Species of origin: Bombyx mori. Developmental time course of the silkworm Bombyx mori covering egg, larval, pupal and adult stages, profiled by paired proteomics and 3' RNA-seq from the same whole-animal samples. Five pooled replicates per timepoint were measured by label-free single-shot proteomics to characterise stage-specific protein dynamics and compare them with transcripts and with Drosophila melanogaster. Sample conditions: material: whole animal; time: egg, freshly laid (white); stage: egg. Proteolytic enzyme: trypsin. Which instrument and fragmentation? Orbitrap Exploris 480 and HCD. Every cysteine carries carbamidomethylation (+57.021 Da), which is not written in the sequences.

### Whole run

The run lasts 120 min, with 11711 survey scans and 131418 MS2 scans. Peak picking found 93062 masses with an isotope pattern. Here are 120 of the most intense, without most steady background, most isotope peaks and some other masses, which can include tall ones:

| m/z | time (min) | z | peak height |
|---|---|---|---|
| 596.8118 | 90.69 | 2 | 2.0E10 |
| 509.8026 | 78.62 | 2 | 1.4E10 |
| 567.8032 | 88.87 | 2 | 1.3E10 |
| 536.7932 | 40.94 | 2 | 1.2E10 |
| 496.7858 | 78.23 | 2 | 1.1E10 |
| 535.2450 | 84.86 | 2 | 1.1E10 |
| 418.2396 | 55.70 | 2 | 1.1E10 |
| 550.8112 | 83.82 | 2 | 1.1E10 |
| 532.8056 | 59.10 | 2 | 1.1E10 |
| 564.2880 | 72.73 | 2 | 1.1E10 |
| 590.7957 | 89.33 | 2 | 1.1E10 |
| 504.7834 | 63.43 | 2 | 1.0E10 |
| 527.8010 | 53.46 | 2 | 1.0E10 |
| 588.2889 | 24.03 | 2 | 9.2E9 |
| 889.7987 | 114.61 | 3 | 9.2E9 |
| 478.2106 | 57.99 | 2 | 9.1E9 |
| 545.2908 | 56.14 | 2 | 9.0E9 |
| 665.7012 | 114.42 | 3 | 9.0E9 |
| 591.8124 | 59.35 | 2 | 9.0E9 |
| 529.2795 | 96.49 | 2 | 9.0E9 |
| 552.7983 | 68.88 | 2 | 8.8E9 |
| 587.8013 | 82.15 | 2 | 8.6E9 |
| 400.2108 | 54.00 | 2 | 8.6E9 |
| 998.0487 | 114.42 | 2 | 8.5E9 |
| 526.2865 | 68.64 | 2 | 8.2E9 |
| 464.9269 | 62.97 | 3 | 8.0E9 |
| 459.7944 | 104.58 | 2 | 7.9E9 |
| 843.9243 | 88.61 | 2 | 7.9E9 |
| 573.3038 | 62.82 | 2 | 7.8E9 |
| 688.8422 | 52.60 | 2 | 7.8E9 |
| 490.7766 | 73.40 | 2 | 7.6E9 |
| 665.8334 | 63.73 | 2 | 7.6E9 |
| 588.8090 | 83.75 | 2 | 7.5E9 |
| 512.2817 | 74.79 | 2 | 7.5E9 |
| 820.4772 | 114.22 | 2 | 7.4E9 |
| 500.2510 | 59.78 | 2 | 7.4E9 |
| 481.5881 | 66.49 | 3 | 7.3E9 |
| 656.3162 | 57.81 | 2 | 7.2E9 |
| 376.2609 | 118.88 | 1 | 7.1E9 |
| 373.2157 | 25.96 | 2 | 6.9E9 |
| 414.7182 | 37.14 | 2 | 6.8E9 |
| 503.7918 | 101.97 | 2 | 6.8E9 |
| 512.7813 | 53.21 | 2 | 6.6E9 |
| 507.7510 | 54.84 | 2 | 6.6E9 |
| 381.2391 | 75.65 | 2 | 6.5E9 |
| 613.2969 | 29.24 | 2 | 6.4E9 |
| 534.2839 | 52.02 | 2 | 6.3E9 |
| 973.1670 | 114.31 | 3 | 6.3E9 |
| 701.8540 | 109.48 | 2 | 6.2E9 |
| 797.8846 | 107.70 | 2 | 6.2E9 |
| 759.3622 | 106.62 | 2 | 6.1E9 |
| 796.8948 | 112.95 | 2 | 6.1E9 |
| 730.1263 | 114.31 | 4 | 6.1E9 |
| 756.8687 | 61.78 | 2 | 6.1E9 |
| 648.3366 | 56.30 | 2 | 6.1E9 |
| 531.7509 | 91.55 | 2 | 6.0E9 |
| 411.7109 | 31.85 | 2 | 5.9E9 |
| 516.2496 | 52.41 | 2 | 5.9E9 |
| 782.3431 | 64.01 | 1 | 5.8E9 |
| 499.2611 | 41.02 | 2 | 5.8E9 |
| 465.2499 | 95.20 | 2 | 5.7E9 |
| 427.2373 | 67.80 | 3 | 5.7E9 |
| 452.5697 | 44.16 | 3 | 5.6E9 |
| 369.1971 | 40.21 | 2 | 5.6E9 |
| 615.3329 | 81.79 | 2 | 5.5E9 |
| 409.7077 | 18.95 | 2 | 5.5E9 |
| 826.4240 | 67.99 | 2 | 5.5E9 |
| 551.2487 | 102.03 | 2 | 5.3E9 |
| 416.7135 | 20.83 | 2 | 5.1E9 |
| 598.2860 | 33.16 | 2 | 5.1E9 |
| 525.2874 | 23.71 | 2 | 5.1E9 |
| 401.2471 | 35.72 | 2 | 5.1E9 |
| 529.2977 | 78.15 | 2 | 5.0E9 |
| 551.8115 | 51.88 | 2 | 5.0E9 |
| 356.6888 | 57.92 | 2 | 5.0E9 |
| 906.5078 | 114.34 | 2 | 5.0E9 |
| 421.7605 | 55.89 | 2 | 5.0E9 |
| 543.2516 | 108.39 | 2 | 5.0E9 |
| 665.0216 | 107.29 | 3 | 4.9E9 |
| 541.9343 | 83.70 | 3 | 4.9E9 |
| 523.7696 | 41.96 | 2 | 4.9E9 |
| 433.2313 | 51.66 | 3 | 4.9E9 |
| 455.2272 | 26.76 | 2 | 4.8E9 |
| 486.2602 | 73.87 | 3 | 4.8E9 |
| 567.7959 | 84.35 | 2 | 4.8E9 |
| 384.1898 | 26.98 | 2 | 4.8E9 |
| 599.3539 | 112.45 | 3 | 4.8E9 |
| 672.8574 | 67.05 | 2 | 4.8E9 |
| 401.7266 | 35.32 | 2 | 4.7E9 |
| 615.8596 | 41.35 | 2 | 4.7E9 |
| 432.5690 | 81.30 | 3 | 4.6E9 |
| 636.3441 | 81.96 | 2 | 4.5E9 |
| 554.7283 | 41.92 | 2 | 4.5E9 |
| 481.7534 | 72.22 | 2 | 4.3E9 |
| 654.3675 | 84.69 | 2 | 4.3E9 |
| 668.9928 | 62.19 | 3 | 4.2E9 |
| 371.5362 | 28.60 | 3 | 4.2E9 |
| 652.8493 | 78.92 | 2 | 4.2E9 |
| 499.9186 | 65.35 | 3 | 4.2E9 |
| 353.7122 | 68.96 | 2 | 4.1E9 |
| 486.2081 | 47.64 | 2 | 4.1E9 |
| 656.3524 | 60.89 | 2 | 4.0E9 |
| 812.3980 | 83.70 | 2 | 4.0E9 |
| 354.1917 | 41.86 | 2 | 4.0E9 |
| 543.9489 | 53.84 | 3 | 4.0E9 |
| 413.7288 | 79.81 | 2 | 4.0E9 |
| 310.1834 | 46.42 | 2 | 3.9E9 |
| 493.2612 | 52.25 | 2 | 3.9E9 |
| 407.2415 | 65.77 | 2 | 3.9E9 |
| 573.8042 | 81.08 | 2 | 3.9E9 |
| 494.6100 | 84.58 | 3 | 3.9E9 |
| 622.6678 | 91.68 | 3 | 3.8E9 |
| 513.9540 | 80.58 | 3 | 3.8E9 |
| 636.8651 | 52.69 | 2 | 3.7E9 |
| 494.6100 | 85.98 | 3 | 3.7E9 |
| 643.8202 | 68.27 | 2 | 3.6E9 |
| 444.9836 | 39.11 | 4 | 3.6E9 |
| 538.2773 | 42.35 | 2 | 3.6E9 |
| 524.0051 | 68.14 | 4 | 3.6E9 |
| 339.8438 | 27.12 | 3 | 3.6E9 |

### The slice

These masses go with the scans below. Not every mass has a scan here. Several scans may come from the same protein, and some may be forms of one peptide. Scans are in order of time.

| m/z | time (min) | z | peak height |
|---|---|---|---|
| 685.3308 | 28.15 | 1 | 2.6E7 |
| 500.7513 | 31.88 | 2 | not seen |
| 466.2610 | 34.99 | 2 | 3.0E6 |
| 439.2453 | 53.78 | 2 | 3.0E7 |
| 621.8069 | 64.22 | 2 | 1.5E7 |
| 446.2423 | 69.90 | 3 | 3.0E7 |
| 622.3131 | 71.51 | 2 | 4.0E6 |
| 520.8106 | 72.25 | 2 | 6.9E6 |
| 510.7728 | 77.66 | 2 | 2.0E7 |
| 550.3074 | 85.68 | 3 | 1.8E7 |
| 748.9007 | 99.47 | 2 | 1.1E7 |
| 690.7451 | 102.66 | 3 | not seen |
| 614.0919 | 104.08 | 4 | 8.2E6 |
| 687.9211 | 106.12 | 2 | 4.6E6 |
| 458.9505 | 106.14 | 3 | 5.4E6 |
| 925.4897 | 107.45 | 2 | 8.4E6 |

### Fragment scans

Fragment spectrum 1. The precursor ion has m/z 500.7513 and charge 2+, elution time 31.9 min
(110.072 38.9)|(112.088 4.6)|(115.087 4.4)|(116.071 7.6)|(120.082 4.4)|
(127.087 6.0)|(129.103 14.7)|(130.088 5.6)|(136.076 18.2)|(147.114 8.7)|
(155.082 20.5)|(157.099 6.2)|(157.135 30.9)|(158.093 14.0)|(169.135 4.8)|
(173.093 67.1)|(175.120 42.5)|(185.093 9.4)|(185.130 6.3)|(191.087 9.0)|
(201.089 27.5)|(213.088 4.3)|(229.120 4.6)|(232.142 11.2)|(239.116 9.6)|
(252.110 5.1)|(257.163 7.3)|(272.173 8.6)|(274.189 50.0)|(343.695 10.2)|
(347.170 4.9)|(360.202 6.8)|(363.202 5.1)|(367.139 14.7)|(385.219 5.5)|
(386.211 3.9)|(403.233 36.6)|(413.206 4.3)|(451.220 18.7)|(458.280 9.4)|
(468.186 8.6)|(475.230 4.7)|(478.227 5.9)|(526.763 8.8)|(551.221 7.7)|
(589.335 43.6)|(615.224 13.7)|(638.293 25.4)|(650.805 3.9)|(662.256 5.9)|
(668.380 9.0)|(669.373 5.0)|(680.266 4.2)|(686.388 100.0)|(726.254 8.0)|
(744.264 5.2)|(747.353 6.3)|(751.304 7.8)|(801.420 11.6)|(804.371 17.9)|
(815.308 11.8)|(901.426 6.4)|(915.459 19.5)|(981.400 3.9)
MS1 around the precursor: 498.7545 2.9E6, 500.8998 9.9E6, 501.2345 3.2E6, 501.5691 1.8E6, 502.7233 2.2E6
Match: VPGCEPVSR
ID confidence: 80%
Close rivals: another sequence or form (prob. 20%)
Protein: TOG domain-containing protein (A0A8R2LZP2), if the peptide is right
Peak annotations:
- 112.088: Imm-R-NH3
- 158.093: y(1)-NH3
- 169.135: a(2)
- 175.120: y(1)
- 451.220: y(8)²⁺
- 458.280: y(4)
- 747.353: y(6)
- 804.371: y(7)
- 901.426: y(8)

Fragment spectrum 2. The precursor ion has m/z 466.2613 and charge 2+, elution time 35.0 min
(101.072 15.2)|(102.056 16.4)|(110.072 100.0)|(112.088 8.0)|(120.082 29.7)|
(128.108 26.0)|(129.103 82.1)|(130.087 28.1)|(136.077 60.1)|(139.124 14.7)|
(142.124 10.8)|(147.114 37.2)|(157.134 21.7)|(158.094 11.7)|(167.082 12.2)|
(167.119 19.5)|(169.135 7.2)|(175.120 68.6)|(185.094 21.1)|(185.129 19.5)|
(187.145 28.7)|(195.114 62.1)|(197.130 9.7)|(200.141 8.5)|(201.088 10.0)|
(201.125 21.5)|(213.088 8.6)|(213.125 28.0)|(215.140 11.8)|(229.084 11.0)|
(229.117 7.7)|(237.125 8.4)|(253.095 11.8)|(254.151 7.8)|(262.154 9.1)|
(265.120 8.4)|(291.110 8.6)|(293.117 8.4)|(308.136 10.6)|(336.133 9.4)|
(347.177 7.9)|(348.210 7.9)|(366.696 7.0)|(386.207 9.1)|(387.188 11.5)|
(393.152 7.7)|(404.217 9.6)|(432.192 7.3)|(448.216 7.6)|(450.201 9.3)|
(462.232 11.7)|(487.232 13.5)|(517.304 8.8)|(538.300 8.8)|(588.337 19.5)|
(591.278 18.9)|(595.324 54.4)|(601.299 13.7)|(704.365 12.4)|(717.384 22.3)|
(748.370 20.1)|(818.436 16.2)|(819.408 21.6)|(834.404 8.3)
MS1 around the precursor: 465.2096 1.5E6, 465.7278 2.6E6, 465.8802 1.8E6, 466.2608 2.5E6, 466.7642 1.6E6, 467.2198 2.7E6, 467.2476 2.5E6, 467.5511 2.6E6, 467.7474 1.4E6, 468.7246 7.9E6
Match: LTEAIQEK
ID confidence: 99%
Protein: TOG domain-containing protein (A0A8R2LZP2)
Peak annotations:
- 101.072: Imm-Q
- 102.056: Imm-E
- 129.103: y(1)-H2O
- 130.087: y(1)-NH3
- 147.114: y(1)
- 187.145: a(2)
- 197.130: b(2)-H2O
- 215.140: b(2)
- 386.207: y(3)-H2O
- 387.188: y(3)-NH3
- 404.217: y(3)
- 517.304: y(4)
- 588.337: y(5)
- 717.384: y(6)
- 818.436: y(7)

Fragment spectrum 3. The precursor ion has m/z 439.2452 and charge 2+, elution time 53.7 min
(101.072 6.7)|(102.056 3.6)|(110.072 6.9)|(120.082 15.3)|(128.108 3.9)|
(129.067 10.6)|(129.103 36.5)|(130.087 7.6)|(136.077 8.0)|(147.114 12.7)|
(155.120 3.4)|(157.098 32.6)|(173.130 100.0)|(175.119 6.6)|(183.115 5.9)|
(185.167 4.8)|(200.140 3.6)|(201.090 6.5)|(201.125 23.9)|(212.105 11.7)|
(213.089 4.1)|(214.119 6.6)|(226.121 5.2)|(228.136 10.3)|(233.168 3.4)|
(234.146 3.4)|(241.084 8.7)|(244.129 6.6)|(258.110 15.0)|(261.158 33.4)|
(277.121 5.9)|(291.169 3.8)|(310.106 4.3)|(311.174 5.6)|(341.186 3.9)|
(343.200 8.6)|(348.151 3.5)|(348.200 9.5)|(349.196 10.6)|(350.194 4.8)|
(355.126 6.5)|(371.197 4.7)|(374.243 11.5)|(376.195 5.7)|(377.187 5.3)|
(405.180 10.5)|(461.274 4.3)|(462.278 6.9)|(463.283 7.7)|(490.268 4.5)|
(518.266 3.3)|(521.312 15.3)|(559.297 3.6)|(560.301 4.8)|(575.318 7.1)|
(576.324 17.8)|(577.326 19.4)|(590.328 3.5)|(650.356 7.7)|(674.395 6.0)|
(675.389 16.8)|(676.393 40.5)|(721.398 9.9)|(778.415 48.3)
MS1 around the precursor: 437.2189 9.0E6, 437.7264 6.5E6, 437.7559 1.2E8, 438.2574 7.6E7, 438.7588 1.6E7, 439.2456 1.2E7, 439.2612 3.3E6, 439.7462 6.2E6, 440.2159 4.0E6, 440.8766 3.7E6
Match: VGAEFLNK
ID confidence: 99%
Protein: Aspartate aminotransferase (A0A8R1WID8)
Peak annotations:
- 102.056: Imm-E
- 120.082: Imm-F
- 129.103: a(2)
- 130.087: y(1)-NH3
- 147.114: y(1)
- 157.098: b(2)
- 200.140: a(3)
- 228.136: b(3)
- 244.129: y(2)-NH3
- 258.110: GAE internal
- 261.158: y(2)
- 374.243: y(3)
- 405.180: GAEF internal
- 521.312: y(4)
- 650.356: y(5)
- 721.398: y(6)
- 778.415: y(7)

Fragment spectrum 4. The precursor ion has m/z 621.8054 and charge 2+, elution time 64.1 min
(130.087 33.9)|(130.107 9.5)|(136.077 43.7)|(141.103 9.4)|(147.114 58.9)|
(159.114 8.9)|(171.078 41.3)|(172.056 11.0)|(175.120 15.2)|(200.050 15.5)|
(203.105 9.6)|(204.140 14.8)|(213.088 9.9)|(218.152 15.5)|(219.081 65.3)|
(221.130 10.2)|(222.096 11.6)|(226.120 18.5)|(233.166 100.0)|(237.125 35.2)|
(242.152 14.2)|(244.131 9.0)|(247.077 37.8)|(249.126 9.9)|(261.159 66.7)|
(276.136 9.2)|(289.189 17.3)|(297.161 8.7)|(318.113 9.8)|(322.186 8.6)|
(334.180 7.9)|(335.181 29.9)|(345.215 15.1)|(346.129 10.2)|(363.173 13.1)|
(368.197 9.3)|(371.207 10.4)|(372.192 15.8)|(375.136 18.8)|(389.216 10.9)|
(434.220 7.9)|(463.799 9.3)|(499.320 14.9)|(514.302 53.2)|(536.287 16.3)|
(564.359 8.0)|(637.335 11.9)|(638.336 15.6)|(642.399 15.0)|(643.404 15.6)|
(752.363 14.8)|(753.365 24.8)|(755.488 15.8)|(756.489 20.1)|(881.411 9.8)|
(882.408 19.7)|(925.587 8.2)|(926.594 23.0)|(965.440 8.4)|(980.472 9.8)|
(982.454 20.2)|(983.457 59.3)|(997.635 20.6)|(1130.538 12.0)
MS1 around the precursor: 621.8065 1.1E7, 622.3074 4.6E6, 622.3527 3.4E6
Match: LFTEDTFQNK
ID confidence: 99%
Protein: Aspartate aminotransferase (A0A8R1WID8)
Peak annotations:
- 130.087: y(1)-NH3
- 147.114: y(1)
- 233.166: a(2)
- 244.131: y(2)-NH3
- 261.159: b(2)
- 346.129: TED internal
- 371.207: y(3)-H2O
- 372.192: y(3)-NH3
- 389.216: y(3)
- 536.287: y(4)
- 637.335: y(5)
- 752.363: y(6)
- 881.411: y(7)
- 965.440: b(8)-NH3
- 982.454: b(8)
Further peaks fit a co-eluting peptide: DMAGLLKPQAAK (2+, m/z 621.85): y(2) 218.152, b(2) 247.077, y(3) 289.189, b(3) 318.113, b(4) 375.136, y(5) 514.302, y(6) 642.399, y(7) 755.488, y(9) 925.587

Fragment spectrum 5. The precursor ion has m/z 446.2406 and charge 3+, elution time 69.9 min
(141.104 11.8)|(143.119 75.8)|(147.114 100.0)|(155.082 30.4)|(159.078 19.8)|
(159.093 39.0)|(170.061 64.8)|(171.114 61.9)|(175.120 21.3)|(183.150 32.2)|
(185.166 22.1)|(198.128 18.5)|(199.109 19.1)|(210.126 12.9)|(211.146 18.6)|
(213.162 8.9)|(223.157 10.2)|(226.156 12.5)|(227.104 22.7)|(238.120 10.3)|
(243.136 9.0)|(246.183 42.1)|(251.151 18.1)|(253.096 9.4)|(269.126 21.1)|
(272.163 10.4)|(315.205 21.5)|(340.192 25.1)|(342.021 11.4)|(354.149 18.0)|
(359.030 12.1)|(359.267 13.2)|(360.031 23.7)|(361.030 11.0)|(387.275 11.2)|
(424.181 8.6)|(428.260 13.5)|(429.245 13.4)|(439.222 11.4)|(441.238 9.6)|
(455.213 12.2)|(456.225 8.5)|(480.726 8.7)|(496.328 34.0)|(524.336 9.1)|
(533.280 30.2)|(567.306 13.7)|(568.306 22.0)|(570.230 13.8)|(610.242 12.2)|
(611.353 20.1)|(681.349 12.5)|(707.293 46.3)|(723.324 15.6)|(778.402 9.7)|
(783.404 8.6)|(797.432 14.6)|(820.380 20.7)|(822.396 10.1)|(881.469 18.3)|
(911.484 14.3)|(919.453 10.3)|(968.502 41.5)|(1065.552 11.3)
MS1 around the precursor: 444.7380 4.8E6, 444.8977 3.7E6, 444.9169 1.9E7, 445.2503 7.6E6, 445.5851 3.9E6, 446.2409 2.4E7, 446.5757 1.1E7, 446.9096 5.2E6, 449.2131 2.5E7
Match: LGTPGNWDHIVK
ID confidence: 99%
Protein: Aspartate aminotransferase (A0A8R1WID8)
Peak annotations:
- 143.119: a(2)
- 147.114: y(1)
- 159.093: Imm-W
- 171.114: b(2)
- 246.183: y(2)
- 269.126: PGN internal
- 272.163: b(3)
- 359.267: y(3)
- 480.726: b(9)-H2O²⁺
- 496.328: y(4)
- 533.280: y(9)²⁺
- 570.230: PGNWD internal
- 611.353: y(5)
- 707.293: PGNWDH internal
- 797.432: y(6)
- 911.484: y(7)
- 968.502: y(8)
- 1065.552: y(9)

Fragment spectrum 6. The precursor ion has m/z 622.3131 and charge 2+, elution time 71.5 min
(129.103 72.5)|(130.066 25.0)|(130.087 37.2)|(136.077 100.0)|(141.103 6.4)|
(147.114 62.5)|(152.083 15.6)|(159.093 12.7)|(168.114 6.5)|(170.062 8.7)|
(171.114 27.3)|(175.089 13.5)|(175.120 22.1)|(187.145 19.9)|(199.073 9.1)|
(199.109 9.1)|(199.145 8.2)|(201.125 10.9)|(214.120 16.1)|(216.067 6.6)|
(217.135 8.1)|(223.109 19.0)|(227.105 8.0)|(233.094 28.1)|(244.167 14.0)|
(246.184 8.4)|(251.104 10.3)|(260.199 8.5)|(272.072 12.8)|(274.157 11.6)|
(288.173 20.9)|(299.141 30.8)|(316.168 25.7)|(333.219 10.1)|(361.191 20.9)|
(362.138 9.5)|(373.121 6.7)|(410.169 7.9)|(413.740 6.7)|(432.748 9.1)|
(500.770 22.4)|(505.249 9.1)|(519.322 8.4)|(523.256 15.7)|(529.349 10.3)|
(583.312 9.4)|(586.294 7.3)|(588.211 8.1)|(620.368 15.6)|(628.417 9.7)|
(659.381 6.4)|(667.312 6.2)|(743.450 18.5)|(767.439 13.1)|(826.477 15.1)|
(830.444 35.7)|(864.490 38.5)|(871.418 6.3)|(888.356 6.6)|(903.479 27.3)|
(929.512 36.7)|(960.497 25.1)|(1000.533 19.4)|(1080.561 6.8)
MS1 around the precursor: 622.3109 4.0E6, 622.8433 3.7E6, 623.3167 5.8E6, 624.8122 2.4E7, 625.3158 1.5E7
Match: GDAPCDVLLQR
ID confidence: 90%
Protein: TOG domain-containing protein (A0A8R2LZP2)
Peak annotations:
- 175.120: y(1)
- 500.770: y(8)²⁺
- 529.349: y(4)
- 628.417: y(5)
- 743.450: y(6)
- 903.479: y(7)
- 1000.533: y(8)
Further peaks fit a co-eluting peptide: YSEPFTSVSVK (2+, m/z 622.31): y(1) 147.114, y(2) 246.184, b(2) 251.104, y(3) 333.219, y(6) 620.368, y(7) 767.439, y(8) 864.490, y(10) 1080.561

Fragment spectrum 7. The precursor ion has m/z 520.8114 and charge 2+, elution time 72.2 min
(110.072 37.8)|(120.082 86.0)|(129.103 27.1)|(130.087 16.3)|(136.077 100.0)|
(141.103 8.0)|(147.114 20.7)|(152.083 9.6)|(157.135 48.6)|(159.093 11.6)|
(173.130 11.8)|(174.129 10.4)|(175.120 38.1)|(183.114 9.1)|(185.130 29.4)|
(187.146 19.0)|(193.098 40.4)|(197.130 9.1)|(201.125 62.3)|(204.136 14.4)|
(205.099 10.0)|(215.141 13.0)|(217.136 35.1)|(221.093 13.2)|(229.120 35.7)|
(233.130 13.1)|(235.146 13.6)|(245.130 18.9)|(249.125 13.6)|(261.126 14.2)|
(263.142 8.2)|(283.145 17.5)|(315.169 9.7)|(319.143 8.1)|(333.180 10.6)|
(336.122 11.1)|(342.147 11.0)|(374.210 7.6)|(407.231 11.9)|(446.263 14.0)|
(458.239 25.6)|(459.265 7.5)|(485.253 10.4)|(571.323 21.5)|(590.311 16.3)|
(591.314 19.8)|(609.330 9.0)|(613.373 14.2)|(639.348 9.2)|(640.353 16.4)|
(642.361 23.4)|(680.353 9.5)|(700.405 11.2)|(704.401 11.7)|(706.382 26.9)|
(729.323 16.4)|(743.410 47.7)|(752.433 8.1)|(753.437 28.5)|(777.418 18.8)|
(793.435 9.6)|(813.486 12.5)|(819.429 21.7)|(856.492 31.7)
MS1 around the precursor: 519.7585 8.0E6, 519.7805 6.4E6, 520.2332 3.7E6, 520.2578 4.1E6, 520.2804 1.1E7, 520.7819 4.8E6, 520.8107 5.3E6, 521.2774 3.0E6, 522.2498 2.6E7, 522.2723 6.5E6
Match: AIITALGPER
ID confidence: 99%
Protein: TOG domain-containing protein (A0A8R2LZP2)
Peak annotations:
- 157.135: a(2)
- 175.120: y(1)
- 185.130: b(2)
- 458.239: y(4)
- 571.323: y(5)
- 642.361: y(6)
- 743.410: y(7)
- 856.492: y(8)

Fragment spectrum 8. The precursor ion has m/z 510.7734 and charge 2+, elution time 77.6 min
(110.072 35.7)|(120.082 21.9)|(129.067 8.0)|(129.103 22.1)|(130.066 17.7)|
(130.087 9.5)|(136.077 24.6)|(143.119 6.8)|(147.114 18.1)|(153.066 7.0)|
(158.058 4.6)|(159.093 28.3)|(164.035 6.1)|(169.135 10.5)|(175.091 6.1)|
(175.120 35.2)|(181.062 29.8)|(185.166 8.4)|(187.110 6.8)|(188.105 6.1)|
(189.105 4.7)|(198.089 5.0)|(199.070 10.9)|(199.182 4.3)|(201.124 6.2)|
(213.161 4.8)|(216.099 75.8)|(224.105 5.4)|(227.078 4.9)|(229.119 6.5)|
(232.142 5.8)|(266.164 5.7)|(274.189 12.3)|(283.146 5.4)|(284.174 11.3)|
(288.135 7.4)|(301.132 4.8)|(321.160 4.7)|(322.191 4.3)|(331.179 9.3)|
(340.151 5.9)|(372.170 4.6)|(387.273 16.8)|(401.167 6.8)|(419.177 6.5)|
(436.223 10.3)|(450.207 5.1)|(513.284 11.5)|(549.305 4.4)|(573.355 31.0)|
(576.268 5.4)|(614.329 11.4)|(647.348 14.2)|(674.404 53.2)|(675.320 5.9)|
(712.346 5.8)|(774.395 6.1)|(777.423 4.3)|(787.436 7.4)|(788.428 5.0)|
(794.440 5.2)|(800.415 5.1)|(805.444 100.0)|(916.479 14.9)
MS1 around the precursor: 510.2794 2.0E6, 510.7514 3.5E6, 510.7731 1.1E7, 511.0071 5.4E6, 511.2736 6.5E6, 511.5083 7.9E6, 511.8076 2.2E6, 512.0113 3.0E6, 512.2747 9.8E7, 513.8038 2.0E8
Match: SQMTWIVR
ID confidence: 99%
Protein: Aspartate aminotransferase (A0A8R1WID8)
Peak annotations:
- 159.093: Imm-W
- 175.120: y(1)
- 185.166: IV-CO internal
- 188.105: a(2)
- 198.089: b(2)-H2O
- 199.070: b(2)-NH3
- 213.161: IV internal
- 216.099: b(2)
- 274.189: y(2)
- 288.135: TW internal
- 387.273: y(3)
- 401.167: MTW-H2O internal
- 419.177: MTW internal
- 573.355: y(4)
- 674.404: y(5)
- 787.436: y(6)-H2O
- 805.444: y(6)
- 916.479: y(7)-NH3

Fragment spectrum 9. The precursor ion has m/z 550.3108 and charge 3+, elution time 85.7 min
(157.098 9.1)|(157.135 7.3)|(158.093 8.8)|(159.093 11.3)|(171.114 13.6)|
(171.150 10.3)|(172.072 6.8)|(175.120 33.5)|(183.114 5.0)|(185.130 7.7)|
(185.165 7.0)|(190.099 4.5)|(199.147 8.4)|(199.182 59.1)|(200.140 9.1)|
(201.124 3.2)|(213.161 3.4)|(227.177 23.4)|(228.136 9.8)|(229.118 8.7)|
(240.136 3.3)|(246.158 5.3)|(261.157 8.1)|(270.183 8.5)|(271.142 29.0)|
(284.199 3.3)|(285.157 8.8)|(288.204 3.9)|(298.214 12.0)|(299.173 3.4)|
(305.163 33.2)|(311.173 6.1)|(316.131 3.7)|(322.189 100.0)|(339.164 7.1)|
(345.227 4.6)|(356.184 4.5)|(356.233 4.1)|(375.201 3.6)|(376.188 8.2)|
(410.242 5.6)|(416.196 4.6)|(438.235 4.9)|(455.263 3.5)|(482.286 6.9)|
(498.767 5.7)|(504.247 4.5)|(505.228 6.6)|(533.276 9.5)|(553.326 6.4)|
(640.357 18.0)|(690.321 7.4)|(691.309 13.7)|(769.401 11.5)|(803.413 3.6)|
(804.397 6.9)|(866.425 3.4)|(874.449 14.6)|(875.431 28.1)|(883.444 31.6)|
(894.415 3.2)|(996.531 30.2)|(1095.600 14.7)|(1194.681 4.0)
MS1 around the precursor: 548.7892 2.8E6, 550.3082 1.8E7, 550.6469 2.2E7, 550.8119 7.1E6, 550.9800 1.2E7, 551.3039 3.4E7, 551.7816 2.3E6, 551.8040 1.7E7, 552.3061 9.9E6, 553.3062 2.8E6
Match: VGNLAVVLNESAHVAR
ID confidence: 99%
Protein: Aspartate aminotransferase (A0A8R1WID8)
Peak annotations:
- 157.098: b(2)
- 158.093: y(1)-NH3
- 175.120: y(1)
- 246.158: y(2)
- 270.183: AVV internal
- 271.142: b(3)
- 284.199: LAV internal
- 285.157: GNL internal
- 299.173: NLA internal
- 345.227: y(3)
- 438.235: b(5)-NH3
- 455.263: b(5)
- 482.286: y(4)
- 498.767: y(9)²⁺
- 553.326: y(5)
- 640.357: y(6)
- 769.401: y(7)
- 866.425: y(8)-NH3
- 883.444: y(8)
- 996.531: y(9)
- 1095.600: y(10)
Further peaks fit a co-eluting peptide: LIALWENNK (2+, m/z 550.81): b(2) 227.177, y(2) 261.157, b(3) 298.214, y(3) 375.201, y(4) 504.247, y(5) 690.321, y(6) 803.413, y(7) 874.449

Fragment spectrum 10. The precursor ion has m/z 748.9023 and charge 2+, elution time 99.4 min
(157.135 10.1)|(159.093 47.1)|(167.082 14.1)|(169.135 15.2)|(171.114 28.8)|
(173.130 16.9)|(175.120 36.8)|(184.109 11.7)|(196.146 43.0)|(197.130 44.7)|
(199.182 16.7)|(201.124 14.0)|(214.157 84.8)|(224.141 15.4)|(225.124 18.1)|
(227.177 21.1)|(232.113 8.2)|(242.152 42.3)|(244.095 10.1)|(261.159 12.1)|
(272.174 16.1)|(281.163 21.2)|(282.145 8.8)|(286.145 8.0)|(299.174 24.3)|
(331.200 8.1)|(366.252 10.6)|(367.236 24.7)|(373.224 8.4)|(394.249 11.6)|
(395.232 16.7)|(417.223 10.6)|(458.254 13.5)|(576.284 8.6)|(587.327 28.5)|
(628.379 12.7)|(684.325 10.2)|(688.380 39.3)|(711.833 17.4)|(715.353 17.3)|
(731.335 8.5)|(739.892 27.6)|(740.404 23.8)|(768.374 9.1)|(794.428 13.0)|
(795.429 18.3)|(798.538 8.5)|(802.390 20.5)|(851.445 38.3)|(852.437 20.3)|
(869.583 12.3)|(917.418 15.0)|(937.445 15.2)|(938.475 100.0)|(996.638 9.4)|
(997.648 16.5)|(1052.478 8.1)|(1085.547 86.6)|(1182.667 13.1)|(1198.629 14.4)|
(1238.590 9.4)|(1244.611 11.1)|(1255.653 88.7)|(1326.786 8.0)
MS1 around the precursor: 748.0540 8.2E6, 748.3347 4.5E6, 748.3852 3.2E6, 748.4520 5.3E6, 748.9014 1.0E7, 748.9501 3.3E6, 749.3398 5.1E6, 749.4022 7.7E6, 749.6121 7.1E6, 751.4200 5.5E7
Match: QIGLFSYTGLNQR
ID confidence: 99%
Protein: Aspartate aminotransferase (A0A8R1WID8)
Peak annotations:
- 171.114: IG internal
- 175.120: y(1)
- 214.157: a(2)
- 224.141: b(2)-H2O
- 225.124: b(2)-NH3
- 242.152: b(2)
- 281.163: b(3)-H2O
- 282.145: b(3)-NH3
- 299.174: b(3)
- 394.249: b(4)-H2O
- 395.232: b(4)-NH3
- 417.223: y(3)
- 587.327: y(5)
- 688.380: y(6)
- 739.892: parent-H2O²⁺
- 851.445: y(7)
- 938.475: y(8)
- 1085.547: y(9)
- 1198.629: y(10)
- 1255.653: y(11)

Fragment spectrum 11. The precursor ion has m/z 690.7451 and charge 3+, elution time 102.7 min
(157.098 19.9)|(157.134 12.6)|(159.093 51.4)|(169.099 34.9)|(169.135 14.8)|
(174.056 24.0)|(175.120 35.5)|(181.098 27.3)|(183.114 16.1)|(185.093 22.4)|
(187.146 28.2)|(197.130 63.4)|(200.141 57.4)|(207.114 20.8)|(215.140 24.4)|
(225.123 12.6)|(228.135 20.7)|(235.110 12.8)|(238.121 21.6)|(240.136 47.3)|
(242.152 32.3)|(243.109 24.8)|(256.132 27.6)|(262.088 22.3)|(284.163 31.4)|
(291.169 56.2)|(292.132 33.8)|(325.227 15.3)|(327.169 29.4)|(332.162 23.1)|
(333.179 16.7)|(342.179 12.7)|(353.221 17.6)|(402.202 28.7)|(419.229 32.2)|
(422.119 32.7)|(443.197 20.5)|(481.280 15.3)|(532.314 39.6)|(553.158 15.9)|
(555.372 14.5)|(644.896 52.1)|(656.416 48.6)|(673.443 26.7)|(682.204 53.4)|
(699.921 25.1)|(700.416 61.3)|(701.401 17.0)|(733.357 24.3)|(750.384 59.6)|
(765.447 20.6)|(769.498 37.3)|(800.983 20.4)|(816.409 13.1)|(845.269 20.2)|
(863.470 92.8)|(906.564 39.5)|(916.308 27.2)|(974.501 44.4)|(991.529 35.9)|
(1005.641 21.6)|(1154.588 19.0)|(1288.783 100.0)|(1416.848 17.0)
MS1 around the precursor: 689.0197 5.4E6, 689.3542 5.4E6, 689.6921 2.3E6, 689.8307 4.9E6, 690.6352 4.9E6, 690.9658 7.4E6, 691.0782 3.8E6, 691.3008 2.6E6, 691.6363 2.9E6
Match: LTSPAAIQPSVVHITGPLIR
ID confidence: 99%
Protein: TOG domain-containing protein (A0A8R2LZP2)
Peak annotations:
- 175.120: y(1)
- 187.146: a(2)
- 197.130: b(2)-H2O
- 215.140: b(2)
- 238.121: SPA-H2O internal
- 240.136: PAA internal
- 256.132: SPA internal
- 284.163: b(3)-H2O
- 327.169: SPAA internal
- 353.221: PAAI internal
- 481.280: PAAIQ internal
- 555.372: y(5)
- 644.896: y(12)²⁺
- 656.416: y(6)
- 699.921: y(13)-H2O²⁺
- 700.416: y(13)-NH3²⁺
- 769.498: y(7)
- 800.983: y(15)²⁺
- 906.564: y(8)
- 1005.641: y(9)
- 1288.783: y(12)
- 1416.848: y(13)

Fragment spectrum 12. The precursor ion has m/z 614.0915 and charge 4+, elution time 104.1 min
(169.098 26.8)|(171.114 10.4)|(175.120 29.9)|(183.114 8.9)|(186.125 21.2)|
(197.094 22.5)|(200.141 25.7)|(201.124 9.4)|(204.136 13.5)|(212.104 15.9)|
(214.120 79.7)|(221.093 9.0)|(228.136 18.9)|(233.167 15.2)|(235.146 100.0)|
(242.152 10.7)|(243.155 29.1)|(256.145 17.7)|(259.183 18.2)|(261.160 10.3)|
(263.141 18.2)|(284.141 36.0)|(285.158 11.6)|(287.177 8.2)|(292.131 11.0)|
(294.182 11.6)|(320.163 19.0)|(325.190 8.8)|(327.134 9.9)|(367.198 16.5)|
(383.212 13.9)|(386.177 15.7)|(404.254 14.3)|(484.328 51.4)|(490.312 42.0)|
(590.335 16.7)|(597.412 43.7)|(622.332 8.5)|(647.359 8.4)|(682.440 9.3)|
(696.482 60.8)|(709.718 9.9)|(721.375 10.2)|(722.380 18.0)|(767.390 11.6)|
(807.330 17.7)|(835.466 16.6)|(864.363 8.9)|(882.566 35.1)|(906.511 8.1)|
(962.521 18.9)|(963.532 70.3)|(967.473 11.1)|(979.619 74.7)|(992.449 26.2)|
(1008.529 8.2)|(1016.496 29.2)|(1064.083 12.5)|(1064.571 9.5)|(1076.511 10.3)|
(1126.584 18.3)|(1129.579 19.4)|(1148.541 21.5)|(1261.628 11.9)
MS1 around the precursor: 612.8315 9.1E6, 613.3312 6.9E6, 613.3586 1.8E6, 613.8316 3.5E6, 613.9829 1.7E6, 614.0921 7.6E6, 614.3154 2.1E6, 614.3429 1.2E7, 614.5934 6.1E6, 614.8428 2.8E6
Match: VNLGVGAYRDEN[Deamidated]GKPWVLPIVR
ID confidence: 70%
Close rivals: another sequence or form (prob. 30%)
Protein: Aspartate aminotransferase (A0A8R1WID8), if the peptide is right
Peak annotations:
- 175.120: y(1)
- 186.125: a(2)
- 197.094: b(2)-NH3
- 214.120: b(2)
- 228.136: VGA internal
- 285.158: NLG internal
- 292.131: GAY internal
- 367.198: b(4)-NH3
- 383.212: PWV internal
- 484.328: y(4)
- 490.312: y(8)²⁺
- 597.412: y(5)
- 696.482: y(6)
- 709.718: y(19)³⁺
- 882.566: y(7)
- 979.619: y(8)
- 1064.083: y(19)²⁺

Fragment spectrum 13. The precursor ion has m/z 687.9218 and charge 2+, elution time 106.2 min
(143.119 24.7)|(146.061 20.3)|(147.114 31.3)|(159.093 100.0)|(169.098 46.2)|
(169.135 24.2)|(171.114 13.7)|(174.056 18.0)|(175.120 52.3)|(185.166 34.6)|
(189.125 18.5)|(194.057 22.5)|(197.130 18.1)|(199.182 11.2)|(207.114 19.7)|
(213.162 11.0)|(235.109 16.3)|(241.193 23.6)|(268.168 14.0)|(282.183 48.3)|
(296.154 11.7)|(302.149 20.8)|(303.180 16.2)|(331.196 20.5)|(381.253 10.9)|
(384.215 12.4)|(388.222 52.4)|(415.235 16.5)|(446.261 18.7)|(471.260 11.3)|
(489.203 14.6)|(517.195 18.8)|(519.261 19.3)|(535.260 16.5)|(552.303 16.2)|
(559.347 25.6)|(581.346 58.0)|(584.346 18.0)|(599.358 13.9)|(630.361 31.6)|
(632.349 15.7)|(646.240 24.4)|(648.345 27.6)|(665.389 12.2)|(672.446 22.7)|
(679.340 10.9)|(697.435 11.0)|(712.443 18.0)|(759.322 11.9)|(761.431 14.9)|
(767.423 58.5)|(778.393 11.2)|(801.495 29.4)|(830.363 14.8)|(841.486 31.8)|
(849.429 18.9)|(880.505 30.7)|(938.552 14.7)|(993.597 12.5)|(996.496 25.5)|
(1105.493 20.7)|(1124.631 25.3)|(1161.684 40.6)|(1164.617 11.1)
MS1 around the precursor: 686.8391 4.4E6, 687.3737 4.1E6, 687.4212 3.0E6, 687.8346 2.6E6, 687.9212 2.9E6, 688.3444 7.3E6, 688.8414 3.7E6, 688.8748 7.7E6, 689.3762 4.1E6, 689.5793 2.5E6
Match: VLPALLHALEAAR via the M+1 peak
ID confidence: 99%
Protein: TOG domain-containing protein (A0A8R2LZP2)
Peak annotations:
- 175.120: y(1)
- 185.166: a(2)
- 213.162: b(2)
- 282.183: LPA internal
- 381.253: b(4)
- 384.215: y(7)²⁺
- 581.346: y(11)²⁺
- 630.361: y(6)
- 767.423: y(7)
- 880.505: y(8)
- 993.597: y(9)
- 1161.684: y(11)

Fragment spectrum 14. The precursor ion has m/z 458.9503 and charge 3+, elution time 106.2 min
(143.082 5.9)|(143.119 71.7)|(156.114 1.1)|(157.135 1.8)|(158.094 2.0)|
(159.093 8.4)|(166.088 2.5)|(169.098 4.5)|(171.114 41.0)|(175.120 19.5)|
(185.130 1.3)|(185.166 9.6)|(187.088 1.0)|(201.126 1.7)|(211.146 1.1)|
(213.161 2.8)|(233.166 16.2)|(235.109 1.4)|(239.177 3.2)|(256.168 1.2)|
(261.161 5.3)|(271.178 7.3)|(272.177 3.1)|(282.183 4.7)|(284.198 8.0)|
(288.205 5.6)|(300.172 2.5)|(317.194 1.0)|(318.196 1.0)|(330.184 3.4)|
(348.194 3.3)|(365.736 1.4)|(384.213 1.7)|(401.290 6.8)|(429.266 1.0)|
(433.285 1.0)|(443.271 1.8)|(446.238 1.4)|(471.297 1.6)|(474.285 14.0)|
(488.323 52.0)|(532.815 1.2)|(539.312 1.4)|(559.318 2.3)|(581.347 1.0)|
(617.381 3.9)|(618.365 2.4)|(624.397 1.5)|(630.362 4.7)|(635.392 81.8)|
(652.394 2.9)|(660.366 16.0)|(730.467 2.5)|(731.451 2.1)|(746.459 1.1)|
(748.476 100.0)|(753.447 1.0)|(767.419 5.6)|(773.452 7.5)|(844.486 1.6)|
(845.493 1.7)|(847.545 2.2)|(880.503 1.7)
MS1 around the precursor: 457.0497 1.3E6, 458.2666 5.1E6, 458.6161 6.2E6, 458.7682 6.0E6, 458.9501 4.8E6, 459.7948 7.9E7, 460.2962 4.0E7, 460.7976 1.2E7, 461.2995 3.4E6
Match: VLPALLHALEAAR via the M+1 peak
ID confidence: 90%
Protein: TOG domain-containing protein (A0A8R2LZP2)
Peak annotations:
- 158.094: y(1)-NH3
- 175.120: y(1)
- 185.166: a(2)
- 213.161: b(2)
- 317.194: y(3)
- 384.213: y(7)²⁺
- 446.238: y(4)
- 532.815: y(10)²⁺
- 559.318: y(5)
- 581.347: y(11)²⁺
- 630.362: y(6)
- 767.419: y(7)
- 880.503: y(8)

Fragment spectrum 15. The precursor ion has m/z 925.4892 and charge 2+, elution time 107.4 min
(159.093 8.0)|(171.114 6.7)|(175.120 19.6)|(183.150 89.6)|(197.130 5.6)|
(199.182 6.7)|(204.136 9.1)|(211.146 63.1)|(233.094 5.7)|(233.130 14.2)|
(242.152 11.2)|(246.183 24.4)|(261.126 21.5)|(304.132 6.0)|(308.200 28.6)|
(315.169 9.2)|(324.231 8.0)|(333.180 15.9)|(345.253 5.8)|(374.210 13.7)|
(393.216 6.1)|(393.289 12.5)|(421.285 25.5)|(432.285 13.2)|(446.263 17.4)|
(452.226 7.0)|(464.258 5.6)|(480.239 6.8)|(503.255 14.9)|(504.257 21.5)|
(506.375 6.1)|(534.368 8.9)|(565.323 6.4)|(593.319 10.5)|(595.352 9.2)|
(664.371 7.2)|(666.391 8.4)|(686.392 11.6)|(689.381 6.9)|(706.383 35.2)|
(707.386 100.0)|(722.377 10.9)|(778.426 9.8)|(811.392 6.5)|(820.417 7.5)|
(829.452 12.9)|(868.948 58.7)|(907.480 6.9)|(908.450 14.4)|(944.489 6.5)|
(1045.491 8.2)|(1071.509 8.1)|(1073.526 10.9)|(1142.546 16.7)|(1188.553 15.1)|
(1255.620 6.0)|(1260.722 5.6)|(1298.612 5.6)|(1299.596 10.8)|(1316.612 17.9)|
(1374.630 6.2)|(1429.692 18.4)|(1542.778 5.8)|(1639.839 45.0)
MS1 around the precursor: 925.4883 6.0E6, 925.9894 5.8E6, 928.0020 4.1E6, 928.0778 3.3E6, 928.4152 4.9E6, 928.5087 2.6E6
Match: LPPLLQDEDYAYSVVK
ID confidence: 99%
Protein: TOG domain-containing protein (A0A8R2LZP2)
Peak annotations:
- 183.150: a(2)
- 211.146: b(2)
- 242.152: LQ internal
- 246.183: y(2)
- 308.200: b(3)
- 324.231: PLL internal
- 345.253: y(3)
- 393.289: a(4)
- 421.285: b(4)
- 432.285: y(4)
- 506.375: a(5)
- 534.368: b(5)
- 595.352: y(5)
- 664.371: PPLLQD internal
- 666.391: y(6)
- 820.417: y(14)²⁺
- 829.452: y(7)
- 868.948: y(15)²⁺
- 944.489: y(8)
- 1073.526: y(9)
- 1188.553: y(10)
- 1255.620: b(11)
- 1298.612: y(11)-H2O
- 1299.596: y(11)-NH3
- 1316.612: y(11)
- 1429.692: y(12)
- 1542.778: y(13)
- 1639.839: y(14)

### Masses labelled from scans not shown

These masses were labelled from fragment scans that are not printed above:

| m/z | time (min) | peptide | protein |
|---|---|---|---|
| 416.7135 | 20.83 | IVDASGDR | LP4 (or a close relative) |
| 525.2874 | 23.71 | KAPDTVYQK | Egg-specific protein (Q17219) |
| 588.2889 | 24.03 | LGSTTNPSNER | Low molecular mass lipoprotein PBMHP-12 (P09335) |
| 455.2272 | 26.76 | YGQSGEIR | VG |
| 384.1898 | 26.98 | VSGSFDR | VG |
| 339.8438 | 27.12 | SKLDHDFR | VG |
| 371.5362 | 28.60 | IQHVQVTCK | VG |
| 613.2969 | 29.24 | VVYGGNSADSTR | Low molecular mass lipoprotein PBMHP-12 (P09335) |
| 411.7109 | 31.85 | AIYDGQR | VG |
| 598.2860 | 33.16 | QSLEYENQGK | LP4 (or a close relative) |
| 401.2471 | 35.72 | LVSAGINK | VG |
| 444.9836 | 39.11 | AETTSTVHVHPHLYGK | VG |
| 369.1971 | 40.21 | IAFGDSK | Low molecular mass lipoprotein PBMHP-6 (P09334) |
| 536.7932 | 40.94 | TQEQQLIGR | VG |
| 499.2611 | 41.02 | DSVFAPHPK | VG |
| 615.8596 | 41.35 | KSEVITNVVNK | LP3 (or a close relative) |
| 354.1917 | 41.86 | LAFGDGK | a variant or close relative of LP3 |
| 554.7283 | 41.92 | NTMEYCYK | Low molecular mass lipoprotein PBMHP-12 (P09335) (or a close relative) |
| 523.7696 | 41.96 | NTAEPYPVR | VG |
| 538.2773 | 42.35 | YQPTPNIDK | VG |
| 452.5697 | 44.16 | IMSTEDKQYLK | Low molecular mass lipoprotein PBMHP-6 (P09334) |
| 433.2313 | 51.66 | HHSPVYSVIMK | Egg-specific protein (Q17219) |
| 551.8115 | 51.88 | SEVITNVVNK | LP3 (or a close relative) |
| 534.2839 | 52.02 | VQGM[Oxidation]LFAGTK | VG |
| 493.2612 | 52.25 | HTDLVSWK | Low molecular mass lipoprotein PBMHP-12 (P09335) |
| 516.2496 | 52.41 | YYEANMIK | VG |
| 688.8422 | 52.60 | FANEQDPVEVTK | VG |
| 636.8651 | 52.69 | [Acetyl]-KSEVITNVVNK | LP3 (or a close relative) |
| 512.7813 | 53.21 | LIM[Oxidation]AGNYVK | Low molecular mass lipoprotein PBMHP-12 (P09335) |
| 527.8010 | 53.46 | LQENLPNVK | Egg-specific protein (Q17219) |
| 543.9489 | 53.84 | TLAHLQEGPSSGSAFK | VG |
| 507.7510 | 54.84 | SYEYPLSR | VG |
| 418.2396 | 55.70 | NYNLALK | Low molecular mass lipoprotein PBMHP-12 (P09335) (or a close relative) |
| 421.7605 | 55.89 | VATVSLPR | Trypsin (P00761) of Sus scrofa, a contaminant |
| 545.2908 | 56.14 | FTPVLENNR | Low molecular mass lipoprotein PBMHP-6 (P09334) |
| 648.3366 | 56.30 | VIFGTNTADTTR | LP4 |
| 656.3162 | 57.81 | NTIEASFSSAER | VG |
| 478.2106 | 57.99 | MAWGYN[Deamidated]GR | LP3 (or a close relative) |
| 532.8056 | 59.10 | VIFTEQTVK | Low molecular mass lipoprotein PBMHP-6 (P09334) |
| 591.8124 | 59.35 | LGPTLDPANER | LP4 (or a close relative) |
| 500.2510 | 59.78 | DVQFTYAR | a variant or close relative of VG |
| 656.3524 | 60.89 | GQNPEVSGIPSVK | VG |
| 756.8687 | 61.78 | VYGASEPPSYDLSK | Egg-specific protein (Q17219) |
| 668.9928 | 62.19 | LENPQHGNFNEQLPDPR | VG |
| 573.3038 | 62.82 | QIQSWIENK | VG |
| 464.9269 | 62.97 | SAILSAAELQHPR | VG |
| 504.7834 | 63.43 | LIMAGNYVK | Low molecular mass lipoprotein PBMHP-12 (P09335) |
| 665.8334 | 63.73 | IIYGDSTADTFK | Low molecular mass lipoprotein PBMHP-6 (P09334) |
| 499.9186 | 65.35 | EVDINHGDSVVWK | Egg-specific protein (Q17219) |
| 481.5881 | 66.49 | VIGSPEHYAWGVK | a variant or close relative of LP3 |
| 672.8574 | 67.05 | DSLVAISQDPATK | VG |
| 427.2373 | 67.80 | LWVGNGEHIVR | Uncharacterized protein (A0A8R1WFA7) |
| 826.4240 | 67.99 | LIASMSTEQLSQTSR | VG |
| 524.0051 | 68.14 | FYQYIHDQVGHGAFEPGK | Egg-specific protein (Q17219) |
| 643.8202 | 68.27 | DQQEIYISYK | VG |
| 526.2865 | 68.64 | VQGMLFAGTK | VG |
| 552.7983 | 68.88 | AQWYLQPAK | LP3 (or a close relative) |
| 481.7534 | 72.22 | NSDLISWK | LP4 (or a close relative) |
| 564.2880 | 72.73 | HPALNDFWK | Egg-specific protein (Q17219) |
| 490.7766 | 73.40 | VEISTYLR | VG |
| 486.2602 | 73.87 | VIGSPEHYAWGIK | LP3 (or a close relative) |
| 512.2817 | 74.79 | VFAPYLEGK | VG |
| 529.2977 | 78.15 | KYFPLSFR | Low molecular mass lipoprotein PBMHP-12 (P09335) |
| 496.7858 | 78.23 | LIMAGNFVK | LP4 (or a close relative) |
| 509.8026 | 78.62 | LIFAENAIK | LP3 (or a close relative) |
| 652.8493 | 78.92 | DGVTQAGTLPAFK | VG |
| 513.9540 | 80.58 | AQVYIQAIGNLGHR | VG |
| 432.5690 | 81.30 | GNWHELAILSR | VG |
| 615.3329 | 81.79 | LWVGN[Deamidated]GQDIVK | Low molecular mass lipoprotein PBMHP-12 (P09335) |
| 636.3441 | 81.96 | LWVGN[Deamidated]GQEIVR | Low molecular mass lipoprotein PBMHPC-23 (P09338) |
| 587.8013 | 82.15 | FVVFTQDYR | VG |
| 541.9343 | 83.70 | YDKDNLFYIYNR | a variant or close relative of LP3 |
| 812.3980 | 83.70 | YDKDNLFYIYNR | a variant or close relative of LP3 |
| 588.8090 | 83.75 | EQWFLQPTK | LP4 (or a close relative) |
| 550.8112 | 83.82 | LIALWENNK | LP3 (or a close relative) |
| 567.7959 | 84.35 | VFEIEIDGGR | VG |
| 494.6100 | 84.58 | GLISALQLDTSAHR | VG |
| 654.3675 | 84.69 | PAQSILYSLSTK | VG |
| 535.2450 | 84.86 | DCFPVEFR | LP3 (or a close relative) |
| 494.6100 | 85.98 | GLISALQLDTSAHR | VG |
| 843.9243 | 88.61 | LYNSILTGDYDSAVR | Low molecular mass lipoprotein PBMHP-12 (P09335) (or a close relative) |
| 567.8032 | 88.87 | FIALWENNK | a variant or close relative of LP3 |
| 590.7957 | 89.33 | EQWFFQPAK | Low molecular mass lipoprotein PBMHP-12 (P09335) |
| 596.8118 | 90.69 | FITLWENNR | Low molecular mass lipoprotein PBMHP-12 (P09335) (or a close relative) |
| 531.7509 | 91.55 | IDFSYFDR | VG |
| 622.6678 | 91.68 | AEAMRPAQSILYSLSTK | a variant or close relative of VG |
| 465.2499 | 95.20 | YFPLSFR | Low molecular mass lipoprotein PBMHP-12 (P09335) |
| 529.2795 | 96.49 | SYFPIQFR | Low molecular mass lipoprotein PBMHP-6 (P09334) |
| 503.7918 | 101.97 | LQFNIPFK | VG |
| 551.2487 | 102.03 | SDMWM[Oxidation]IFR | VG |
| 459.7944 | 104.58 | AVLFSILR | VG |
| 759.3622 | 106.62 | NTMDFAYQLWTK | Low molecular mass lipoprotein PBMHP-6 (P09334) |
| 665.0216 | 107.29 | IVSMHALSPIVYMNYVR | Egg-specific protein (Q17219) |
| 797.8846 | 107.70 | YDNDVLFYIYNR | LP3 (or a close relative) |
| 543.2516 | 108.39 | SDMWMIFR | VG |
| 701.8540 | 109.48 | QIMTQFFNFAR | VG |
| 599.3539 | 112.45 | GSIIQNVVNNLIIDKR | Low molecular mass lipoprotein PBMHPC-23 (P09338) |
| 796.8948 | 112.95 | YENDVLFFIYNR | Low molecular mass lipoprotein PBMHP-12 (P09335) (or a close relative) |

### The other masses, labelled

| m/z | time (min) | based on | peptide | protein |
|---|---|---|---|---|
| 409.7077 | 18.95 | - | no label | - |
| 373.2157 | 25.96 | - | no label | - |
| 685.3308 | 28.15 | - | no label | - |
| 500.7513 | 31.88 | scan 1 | VPGCEPVSR (uncertain) | TOG domain-containing protein (A0A8R2LZP2), if the peptide is right |
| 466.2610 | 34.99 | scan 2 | LTEAIQEK | TOG domain-containing protein (A0A8R2LZP2) |
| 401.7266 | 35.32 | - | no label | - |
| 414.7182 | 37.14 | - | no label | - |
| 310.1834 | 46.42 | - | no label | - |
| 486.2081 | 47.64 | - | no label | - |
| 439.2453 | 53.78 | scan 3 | VGAEFLNK | Aspartate aminotransferase (A0A8R1WID8) |
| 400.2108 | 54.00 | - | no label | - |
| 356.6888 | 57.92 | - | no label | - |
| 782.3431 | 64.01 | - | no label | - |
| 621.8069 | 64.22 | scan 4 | LFTEDTFQNK | Aspartate aminotransferase (A0A8R1WID8) |
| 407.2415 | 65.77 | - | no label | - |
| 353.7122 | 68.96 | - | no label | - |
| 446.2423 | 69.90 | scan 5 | LGTPGNWDHIVK | Aspartate aminotransferase (A0A8R1WID8) |
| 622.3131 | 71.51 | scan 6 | GDAPCDVLLQR | TOG domain-containing protein (A0A8R2LZP2) |
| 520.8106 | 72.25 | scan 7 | AIITALGPER | TOG domain-containing protein (A0A8R2LZP2) |
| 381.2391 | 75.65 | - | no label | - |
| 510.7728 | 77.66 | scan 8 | SQMTWIVR | Aspartate aminotransferase (A0A8R1WID8) |
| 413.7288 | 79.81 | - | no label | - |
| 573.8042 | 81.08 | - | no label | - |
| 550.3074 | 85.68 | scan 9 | VGNLAVVLNESAHVAR | Aspartate aminotransferase (A0A8R1WID8) |
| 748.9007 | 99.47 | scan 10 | QIGLFSYTGLNQR | Aspartate aminotransferase (A0A8R1WID8) |
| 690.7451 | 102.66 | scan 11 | LTSPAAIQPSVVHITGPLIR | TOG domain-containing protein (A0A8R2LZP2) |
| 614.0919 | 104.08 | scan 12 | VNLGVGAYRDEN[Deamidated]GKPWVLPIVR (uncertain) | Aspartate aminotransferase (A0A8R1WID8), if the peptide is right |
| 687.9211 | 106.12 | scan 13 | VLPALLHALEAAR via the M+1 peak | TOG domain-containing protein (A0A8R2LZP2) |
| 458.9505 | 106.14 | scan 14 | VLPALLHALEAAR via the M+1 peak | TOG domain-containing protein (A0A8R2LZP2) |
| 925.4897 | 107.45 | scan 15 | LPPLLQDEDYAYSVVK | TOG domain-containing protein (A0A8R2LZP2) |
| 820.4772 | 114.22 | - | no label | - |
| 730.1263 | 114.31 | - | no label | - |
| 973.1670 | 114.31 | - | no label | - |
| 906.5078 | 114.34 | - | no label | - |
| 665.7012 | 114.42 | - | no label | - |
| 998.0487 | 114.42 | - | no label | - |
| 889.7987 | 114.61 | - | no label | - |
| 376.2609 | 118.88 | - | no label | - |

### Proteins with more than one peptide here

- Scans 2, 6, 7, 11, 13, 14 and 15: 6 peptides of TOG domain-containing protein (A0A8R2LZP2). These scans cover residues 1097-1112, 1178-1188, 1411-1418, 1861-1870, 2106-2118 and 2286-2305 of its 2659 residues. Scan 1 may belong here too.
- Scans 3, 4, 5, 8, 9 and 10: 6 peptides of Aspartate aminotransferase (A0A8R1WID8). These scans cover residues 22-31, 113-120, 261-276, 279-286 and 338-362 of its 415 residues. Scan 12 may belong here too.